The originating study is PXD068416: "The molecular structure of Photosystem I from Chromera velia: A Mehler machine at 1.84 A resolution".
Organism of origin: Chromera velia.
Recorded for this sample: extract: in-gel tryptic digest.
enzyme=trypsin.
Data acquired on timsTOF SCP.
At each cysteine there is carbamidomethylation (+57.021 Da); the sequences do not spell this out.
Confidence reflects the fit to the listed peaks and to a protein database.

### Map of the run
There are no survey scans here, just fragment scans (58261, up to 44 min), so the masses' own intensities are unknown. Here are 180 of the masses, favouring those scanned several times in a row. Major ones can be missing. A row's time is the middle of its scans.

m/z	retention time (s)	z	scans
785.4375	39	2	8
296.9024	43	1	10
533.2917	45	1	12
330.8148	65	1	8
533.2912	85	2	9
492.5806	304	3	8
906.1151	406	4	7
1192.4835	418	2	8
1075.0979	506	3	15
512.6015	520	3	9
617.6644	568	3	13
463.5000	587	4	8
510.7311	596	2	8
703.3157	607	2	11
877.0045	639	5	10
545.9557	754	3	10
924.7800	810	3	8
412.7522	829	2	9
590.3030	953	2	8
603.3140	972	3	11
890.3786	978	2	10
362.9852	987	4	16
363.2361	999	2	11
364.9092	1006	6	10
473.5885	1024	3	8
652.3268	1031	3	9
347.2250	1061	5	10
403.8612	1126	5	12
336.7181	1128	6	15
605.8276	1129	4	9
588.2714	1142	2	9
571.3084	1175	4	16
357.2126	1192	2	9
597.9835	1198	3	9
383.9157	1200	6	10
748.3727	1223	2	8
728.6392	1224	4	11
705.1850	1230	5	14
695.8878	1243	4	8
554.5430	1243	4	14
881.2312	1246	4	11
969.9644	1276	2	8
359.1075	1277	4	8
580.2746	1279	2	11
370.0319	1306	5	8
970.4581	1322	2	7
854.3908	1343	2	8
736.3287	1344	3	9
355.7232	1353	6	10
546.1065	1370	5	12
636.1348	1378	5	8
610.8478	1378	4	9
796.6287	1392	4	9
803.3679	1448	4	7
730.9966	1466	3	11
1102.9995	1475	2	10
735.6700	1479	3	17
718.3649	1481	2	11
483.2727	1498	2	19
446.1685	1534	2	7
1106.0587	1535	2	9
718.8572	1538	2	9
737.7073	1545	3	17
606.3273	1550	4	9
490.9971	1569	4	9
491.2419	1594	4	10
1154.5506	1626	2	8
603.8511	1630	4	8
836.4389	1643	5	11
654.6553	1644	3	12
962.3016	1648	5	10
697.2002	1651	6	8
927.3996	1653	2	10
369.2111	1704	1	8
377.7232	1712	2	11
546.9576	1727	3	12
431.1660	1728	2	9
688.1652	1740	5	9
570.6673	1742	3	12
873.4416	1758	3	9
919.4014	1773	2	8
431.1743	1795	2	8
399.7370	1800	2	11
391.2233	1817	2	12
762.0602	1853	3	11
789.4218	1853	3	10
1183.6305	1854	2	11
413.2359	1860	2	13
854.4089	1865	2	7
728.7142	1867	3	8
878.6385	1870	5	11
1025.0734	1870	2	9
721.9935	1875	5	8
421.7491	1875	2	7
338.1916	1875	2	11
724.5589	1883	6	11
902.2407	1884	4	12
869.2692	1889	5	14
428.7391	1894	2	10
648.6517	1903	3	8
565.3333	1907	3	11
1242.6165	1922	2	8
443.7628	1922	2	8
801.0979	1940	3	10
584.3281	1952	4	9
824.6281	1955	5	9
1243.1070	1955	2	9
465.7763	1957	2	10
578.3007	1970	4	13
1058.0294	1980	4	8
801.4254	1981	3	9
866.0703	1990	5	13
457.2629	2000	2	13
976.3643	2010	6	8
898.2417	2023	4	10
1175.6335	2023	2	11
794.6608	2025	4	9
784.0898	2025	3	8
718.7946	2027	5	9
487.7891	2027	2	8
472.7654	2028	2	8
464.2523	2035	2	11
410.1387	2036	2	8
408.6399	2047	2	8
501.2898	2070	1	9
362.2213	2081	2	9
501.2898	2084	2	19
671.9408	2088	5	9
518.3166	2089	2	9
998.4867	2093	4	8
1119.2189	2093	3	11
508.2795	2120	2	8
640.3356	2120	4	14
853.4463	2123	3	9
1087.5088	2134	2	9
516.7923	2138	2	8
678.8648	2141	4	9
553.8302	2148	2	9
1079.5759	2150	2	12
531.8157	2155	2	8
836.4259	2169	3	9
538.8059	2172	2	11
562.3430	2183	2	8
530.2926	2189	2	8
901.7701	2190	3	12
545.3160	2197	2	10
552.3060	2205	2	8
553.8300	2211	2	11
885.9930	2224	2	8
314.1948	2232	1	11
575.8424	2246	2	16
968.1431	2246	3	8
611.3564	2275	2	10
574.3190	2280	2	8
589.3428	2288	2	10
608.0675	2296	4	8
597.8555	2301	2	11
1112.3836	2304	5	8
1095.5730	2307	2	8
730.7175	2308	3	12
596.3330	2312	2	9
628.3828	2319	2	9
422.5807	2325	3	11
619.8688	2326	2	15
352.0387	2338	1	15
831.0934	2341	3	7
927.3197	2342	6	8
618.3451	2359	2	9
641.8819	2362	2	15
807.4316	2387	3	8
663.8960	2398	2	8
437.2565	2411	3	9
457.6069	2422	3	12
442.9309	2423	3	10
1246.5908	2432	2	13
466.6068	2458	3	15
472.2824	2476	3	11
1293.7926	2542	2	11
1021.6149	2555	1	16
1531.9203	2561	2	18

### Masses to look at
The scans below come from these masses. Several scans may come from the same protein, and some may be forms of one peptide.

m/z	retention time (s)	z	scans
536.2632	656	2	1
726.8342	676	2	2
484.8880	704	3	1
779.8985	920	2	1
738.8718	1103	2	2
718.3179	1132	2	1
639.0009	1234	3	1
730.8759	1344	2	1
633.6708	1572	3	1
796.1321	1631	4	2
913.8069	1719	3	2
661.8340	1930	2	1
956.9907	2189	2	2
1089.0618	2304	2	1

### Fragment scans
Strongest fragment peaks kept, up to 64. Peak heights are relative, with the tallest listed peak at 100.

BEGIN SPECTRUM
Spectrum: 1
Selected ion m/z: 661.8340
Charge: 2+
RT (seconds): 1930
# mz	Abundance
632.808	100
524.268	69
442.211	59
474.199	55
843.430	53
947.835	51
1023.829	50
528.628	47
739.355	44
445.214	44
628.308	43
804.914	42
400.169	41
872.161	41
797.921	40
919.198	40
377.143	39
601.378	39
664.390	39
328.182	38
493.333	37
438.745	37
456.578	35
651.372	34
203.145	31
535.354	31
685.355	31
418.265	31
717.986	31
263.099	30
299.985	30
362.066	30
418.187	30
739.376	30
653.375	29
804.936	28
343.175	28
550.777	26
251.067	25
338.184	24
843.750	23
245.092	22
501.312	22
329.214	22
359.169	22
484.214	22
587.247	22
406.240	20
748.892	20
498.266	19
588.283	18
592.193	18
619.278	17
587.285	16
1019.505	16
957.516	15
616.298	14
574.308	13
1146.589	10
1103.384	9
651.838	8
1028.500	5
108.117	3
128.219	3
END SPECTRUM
Peak assignments: no assignments
Candidate: no confident match

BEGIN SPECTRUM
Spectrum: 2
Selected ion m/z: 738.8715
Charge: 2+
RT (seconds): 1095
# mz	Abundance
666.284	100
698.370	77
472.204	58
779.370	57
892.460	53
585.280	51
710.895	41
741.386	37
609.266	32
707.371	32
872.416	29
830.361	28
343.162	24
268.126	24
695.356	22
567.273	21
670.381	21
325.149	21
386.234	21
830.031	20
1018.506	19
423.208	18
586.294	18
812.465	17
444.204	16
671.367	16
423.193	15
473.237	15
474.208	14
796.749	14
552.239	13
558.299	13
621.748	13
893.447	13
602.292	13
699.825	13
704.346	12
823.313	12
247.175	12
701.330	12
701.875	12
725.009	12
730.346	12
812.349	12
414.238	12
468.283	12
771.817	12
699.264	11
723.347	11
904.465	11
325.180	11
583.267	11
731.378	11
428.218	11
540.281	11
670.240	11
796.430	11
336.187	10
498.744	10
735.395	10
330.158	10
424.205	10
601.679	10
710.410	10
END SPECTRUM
Peak assignments: 423.208 y3 +TM[+15.9949]R, 552.239 y4 +E, 609.266 y5 +G, 666.284 y6 +G, 779.370 y7 +L, 892.460 y8 +I, 695.356 y13^2, 343.162 b4, 472.204 b5 +E, 585.280 b6 +I, 698.370 b7 +I, 602.292 y6-64, 268.126 b3-18, 325.149 b4-18, 567.273 b6-18, 670.381 a7, 730.346 precursor-17^2
Candidate: SPTGEIILGGETM[+15.9949]R
ID confidence: 99%
Competing matches: n/a

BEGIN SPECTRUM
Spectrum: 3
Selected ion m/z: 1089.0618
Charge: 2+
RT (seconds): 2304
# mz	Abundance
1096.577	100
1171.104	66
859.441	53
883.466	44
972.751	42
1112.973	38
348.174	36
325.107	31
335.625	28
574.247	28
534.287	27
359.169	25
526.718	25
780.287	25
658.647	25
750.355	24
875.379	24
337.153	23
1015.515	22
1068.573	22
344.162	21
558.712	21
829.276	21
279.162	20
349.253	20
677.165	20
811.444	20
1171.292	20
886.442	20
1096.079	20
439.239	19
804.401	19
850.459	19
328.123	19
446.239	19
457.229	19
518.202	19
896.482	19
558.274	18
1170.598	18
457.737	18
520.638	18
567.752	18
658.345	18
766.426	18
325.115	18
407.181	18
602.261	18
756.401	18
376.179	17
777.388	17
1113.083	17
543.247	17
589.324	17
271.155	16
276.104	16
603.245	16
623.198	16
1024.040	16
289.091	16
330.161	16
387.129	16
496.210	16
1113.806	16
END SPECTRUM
Peak assignments: no assignments
Candidate: unknown

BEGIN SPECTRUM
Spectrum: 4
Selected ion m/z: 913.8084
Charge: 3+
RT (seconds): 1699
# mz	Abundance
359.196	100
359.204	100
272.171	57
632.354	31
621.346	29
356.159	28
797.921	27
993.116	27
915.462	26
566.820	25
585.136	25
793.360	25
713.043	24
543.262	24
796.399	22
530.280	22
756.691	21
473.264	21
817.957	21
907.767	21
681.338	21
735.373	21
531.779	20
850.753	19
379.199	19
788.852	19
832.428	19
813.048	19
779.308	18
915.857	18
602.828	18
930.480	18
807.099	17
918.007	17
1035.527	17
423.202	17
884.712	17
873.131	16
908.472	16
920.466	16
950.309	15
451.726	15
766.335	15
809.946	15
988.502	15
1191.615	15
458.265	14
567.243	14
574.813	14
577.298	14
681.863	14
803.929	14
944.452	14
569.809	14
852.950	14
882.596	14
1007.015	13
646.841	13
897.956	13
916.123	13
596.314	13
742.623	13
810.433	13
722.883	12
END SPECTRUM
Peak assignments: 272.171 y2 +PR, 359.204 y3 +S, 458.265 y4 +V, 621.346 y5 +Y, 735.373 y6 +N, 1035.527 y9 +NSV, 574.813 y10^2 +I, 577.298 b6, 1191.615 b13, 596.314 b13^2, 796.399 b17^2, 852.950 b18^2 +I, 681.338 y12-17^2, 530.280 b11-18^2, 722.883 b16-18^2
Candidate: THAPLGSINSVGGVATEINSVNYVSPR
ID confidence: 65%
Competing matches: n/a

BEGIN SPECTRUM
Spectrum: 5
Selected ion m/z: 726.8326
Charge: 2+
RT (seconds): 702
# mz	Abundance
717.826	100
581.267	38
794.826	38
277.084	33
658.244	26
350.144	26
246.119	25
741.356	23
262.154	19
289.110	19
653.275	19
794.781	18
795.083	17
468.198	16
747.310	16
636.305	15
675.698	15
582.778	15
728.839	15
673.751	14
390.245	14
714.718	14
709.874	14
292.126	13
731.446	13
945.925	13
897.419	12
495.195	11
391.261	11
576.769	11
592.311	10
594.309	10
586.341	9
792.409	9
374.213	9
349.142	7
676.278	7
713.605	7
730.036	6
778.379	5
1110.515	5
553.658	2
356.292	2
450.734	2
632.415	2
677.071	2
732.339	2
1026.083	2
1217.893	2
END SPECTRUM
Peak assignments: 262.154 y2 +SR, 390.245 y3 +K, 592.311 y5 +SD, 778.379 y6 +W, 581.267 y9^2 +GYY, 292.126 b2 +QY, 495.195 b4-17, 658.244 b5-17, 717.826 precursor-18^2
Candidate: QYGYYWSDKSR
ID confidence: 98%
Competing matches: n/a

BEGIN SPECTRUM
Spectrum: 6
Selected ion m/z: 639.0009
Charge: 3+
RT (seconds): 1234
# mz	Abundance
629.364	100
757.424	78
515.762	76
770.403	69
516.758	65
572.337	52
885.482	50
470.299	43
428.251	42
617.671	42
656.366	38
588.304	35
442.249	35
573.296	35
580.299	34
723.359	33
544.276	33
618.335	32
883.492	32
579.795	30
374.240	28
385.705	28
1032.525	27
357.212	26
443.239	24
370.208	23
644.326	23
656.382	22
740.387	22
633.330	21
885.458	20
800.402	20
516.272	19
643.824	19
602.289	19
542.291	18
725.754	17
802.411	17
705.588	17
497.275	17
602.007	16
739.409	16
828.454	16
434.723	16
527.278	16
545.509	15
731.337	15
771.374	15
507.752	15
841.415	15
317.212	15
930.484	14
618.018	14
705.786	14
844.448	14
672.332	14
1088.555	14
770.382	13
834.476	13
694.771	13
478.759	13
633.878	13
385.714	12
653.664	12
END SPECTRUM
Peak assignments: 317.212 y3 +LGK, 374.240 y4 +G, 572.337 y6 +PT, 629.364 y7 +G, 757.424 y8 +Q, 828.454 y9 +A, 885.482 y10 +G, 443.239 y10^2, 1032.525 y11 +M[+15.9949], 516.758 y11^2, 573.296 y12^2 +I, 723.359 y15^2 +GEN, 357.212 b3 +DLK, 470.299 b4 +L, 656.366 b6 +GE, 770.403 b7 +N, 385.705 b7^2, 883.492 b8 +I, 442.249 b8^2, 515.762 b9^2 +M[+15.9949], 544.276 b10^2 +G, 579.795 b11^2 +A, 643.824 b12^2 +Q, 672.332 b13^2 +G, 771.374 b15^2 +PT, 739.409 y8-18, 740.387 y8-17, 370.208 y8-18^2, 434.723 y10-17^2, 507.752 y11-18^2, 617.671 precursor-64^3, 633.330 precursor-17^3, 428.251 int. KLGE, 580.299 b11^2 M+1, 644.326 b12^2 M+1
Candidate: DLKLGENIM[+15.9949]GAQGPTGLGK
ID confidence: 99%
Competing matches: n/a

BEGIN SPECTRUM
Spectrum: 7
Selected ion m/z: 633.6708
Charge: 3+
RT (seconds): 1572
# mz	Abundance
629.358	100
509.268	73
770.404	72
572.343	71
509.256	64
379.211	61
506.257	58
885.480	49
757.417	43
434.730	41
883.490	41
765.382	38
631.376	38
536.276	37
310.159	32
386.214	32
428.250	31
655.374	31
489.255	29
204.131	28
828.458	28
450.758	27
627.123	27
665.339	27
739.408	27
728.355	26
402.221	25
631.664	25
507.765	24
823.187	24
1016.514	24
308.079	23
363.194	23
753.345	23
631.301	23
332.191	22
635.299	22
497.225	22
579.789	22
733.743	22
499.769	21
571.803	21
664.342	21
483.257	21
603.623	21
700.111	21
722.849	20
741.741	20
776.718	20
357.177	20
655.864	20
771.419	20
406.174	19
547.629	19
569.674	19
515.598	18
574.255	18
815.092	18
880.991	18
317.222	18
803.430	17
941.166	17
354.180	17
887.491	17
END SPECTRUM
Relative to scan 6, this peptide measures about 15.99 Da lighter. Shared peaks include that scan's b7, b8, y6, y7, y8, y9 and y10. Shifted by that mass, divided by the ion's charge: that scan's b9^2 to 507.765, b10^2 to 536.276, b11^2 to 571.803, b13^2 to 664.342, y11 to 1016.514.
Peak assignments: 204.131 y2 +GK, 317.222 y3 +L, 572.343 y6 +PTG, 629.358 y7 +G, 757.417 y8 +Q, 379.211 y8^2, 828.458 y9 +A, 885.480 y10 +G, 1016.514 y11 +M, 770.404 b7, 883.490 b8 +I, 507.765 b9^2 +M, 536.276 b10^2 +G, 571.803 b11^2 +A, 664.342 b13^2 +QG, 739.408 y8-18, 434.730 y10-17^2, 357.177 int. ENI, 428.250 int. KLGE
Candidate: DLKLGENIMGAQGPTGLGK
ID confidence: 99%
Competing matches: n/a

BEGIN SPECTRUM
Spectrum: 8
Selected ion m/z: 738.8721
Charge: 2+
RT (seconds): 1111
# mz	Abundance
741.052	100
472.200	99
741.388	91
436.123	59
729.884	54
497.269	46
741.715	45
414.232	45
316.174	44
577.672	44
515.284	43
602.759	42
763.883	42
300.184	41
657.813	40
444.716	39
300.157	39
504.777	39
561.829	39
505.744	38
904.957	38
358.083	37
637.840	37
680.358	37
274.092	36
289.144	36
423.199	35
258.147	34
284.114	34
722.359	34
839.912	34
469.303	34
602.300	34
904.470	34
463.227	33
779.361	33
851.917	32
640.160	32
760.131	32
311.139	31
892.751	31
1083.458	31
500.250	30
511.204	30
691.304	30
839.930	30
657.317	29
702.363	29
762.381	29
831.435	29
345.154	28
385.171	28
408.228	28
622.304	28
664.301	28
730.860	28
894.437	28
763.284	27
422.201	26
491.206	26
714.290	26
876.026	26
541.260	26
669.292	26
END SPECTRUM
Same precursor as scan 2 and at about the same time. Shared peaks include scan 2's b5, y3 and y7.
Peak assignments: 423.199 y3 +TM[+15.9949]R, 779.361 y7, 472.200 b5, 680.358 b7-18, 258.147 a3
Candidate: SPTGEIILGGETM[+15.9949]R
ID confidence: 60%
Competing matches: n/a

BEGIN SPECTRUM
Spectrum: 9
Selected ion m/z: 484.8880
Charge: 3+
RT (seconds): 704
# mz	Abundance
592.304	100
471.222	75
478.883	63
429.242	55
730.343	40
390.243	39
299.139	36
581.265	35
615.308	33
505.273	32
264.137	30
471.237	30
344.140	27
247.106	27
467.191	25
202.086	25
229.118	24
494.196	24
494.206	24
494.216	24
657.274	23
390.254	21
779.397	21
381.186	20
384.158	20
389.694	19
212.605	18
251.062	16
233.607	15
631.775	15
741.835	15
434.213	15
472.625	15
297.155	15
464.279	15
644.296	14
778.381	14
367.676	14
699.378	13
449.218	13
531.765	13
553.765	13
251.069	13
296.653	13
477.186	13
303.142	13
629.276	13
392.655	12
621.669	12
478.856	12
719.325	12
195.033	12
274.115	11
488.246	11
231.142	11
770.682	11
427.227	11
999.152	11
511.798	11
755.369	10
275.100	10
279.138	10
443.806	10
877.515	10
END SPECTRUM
Same neutral mass as scan 5, at another charge and at about the same time. Recurring here: scan 5's y3, y5, y6 and y9^2.
Peak assignments: 390.243 y3 +KSR, 505.273 y4 +D, 592.304 y5 +S, 296.653 y5^2, 778.381 y6 +W, 389.694 y6^2, 471.222 y7^2 +Y, 581.265 y9^2 +GY, 488.246 y4-17, 381.186 y6-17^2, 274.115 b2-18, 275.100 b2-17, 494.206 b4-18, 657.274 b5-18, 264.137 a2, 478.883 precursor-18^3
Candidate: QYGYYWSDKSR
ID confidence: 99%
Competing matches: n/a

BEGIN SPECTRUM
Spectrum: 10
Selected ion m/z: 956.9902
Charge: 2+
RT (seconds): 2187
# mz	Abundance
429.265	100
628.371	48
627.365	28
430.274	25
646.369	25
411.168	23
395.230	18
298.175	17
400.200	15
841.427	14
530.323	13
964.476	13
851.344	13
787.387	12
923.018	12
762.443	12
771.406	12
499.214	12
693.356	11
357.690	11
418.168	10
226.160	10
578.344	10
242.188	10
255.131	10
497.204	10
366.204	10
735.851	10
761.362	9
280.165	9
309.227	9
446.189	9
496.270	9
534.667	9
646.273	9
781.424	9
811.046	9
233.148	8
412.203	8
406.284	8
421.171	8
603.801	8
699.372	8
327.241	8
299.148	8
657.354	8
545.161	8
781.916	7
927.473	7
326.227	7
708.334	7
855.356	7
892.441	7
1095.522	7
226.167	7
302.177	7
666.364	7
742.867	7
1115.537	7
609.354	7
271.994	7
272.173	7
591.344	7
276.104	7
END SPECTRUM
Peak assignments: 233.148 y2 +TL, 429.265 y4 +PV, 530.323 y5 +T, 627.365 y6 +P, 927.473 y9 +QGD, 242.188 b2 +IK, 742.867 b13^2, 609.354 y6-18, 781.424 y8-18, 280.165 int. TPV-18, 298.175 int. TPV, 395.230 int. PTPV, 497.204 int. FSDF
Candidate: IKTFSDFFQGDPTPVTL
ID confidence: 55%
Competing matches: n/a

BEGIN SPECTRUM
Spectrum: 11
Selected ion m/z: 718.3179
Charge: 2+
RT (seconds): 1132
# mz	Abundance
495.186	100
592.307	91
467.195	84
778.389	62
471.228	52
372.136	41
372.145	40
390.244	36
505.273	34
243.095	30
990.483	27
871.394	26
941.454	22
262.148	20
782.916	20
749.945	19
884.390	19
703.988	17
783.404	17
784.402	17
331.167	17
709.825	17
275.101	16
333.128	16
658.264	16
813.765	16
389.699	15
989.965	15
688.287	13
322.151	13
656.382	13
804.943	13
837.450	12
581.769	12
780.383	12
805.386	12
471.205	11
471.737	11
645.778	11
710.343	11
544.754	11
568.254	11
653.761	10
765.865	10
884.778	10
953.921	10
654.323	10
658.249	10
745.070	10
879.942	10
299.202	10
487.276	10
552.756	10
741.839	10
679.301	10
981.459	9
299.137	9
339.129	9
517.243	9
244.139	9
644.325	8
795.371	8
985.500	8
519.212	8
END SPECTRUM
Compared with scan 9, this peptide measures about 17.02 Da lighter. The peaks in common include that scan's y3, y4, y5, y6, y6^2 and y7^2.
Peak assignments: 262.148 y2 +SR, 390.244 y3 +K, 505.273 y4 +D, 592.307 y5 +S, 778.389 y6 +W, 389.699 y6^2, 941.454 y7 +Y, 471.228 y7^2, 552.756 y8^2 +Y, 275.101 b2 +[-17.0265]-QY, 495.186 b4 +GY, 658.249 b5 +Y, 244.139 y2-18, 467.195 a4, 517.243 int. WSDK
Candidate: [-17.0265]-QYGYYWSDKSR
ID confidence: 99%
Competing matches: n/a

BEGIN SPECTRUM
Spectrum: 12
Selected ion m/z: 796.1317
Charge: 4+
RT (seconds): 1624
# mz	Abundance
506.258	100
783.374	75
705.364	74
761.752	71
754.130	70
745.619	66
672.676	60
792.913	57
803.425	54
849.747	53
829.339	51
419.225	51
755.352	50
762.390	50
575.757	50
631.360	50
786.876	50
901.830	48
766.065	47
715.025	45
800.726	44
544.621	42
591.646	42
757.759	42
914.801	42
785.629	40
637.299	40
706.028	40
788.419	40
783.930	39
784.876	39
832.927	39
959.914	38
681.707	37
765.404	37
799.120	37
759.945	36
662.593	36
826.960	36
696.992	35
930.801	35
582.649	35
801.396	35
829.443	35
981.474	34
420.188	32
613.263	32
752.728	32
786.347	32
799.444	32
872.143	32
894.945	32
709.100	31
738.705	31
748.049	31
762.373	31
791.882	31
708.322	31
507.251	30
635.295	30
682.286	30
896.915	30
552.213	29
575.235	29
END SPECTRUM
Peak assignments: no assignments
Candidate: no peptide assigned

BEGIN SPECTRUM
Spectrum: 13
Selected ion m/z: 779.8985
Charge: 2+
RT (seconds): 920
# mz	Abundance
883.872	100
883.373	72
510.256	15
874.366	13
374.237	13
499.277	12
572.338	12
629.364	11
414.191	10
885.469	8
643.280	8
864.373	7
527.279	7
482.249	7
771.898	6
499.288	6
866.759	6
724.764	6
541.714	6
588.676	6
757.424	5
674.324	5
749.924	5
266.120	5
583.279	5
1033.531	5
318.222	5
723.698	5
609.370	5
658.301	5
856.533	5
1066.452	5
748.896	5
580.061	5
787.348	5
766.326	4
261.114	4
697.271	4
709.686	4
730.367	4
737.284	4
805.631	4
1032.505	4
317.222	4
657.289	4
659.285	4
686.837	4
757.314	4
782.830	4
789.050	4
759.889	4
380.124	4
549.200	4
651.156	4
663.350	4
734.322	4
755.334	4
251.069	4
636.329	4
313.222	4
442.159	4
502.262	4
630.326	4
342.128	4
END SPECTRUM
Against scan 6, this peptide measures about 356.20 Da lighter. Recurring here: scan 6's y4, y6, y7, y8, y10 and y11.
Peak assignments: 317.222 y3 +LGK, 374.237 y4 +G, 572.338 y6 +PT, 629.364 y7 +G, 757.424 y8 +Q, 885.469 y10 +GA, 1032.505 y11 +M[+15.9949], 630.326 y13^2 +NI, 414.191 b4, 527.279 b5 +I, 674.324 b6 +M[+15.9949], 510.256 b5-17, 657.289 b6-17, 499.288 a5
Candidate: LGENIM[+15.9949]GAQGPTGLGK
ID confidence: 99%
Competing matches: n/a

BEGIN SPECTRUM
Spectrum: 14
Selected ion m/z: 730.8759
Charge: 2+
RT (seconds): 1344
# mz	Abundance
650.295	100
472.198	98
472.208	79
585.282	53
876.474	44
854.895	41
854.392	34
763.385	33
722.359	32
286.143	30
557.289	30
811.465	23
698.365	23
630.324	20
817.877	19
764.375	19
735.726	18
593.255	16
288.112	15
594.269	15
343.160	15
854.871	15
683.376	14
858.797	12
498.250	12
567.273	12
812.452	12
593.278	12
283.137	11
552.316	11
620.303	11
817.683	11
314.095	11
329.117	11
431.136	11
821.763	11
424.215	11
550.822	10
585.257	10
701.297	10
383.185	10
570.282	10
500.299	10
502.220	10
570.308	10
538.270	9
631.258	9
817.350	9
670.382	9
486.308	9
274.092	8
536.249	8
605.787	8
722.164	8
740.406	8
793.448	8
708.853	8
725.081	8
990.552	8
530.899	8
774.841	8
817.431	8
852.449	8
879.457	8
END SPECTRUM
Against scan 2, this peptide measures about 15.99 Da lighter. Recurring here: that scan's b4, b5, b6 and b7. Shifted by that mass: that scan's y4 to 536.249, y5 to 593.278, y6 to 650.295, y7 to 763.385, y8 to 876.474.
Peak assignments: 536.249 y4, 593.278 y5 +G, 650.295 y6 +G, 763.385 y7 +L, 876.474 y8 +I, 286.143 b3 +SPT, 343.160 b4 +G, 472.208 b5 +E, 585.282 b6 +I, 698.365 b7 +I, 811.465 b8 +L, 630.324 y12-17^2, 567.273 b6-18, 793.448 b8-18, 670.382 a7, 722.359 precursor-17^2
Candidate: SPTGEIILGGETMR
ID confidence: 99%
Competing matches: n/a

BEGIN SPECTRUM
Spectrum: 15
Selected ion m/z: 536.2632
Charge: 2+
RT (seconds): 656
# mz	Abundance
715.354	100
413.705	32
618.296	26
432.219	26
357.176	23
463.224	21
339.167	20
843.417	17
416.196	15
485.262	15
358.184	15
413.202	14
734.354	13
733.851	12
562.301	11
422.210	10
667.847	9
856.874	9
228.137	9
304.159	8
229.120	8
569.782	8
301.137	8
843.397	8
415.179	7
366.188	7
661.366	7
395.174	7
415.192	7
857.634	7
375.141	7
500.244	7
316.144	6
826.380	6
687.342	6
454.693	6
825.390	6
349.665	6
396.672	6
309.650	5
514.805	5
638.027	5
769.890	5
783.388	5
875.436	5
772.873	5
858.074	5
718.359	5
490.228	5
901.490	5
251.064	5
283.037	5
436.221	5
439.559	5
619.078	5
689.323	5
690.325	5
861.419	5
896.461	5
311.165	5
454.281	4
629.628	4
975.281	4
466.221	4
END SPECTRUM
Peak assignments: 304.159 y2 +ER, 432.219 y3 +Q, 618.296 y4 +W, 309.650 y4^2, 715.354 y5 +P, 358.184 y5^2, 843.417 y6 +Q, 422.210 y6^2, 229.120 b2 +EV, 357.176 b3 +Q, 415.192 y3-17, 301.137 y4-17^2, 349.665 y5-17^2, 825.390 y6-18, 826.380 y6-17, 413.202 y6-18^2, 463.224 y7-17^2, 339.167 b3-18, 436.221 b4-18, 228.137 int. VQ
Candidate: EVQPWQER
ID confidence: 80%
Competing matches: n/a

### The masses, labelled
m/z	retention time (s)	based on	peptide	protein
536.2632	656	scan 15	EVQPWQER (uncertain)	psbC, if the peptide is right
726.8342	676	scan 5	QYGYYWSDKSR	psbC
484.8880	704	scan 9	QYGYYWSDKSR	psbC
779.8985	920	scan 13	LGENIM[+15.9949]GAQGPTGLGK	psbC
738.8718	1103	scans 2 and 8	SPTGEIILGGETM[+15.9949]R	psbC
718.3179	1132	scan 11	[-17.0265]-QYGYYWSDKSR	psbC
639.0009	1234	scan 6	DLKLGENIM[+15.9949]GAQGPTGLGK	psbC
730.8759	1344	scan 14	SPTGEIILGGETMR	psbC
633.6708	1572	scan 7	DLKLGENIMGAQGPTGLGK	psbC
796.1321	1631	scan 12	unlabelled	-
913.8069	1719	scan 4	THAPLGSINSVGGVATEINSVNYVSPR (uncertain)	psbC, if the peptide is right
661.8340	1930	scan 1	unlabelled	-
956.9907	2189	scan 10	IKTFSDFFQGDPTPVTL (uncertain)	psbH, if the peptide is right
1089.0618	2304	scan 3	unlabelled	-

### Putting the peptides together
- Scans 2, 5, 6, 7, 9, 11, 13 and 14: 4 peptides of Photosystem II CP43 reaction center protein (psbC, D9IXI8, Chromera velia). These scans cover residues 147-157, 321-339 and 344-357 of its 473 residues. Scans 4, 8 and 15 may belong here too.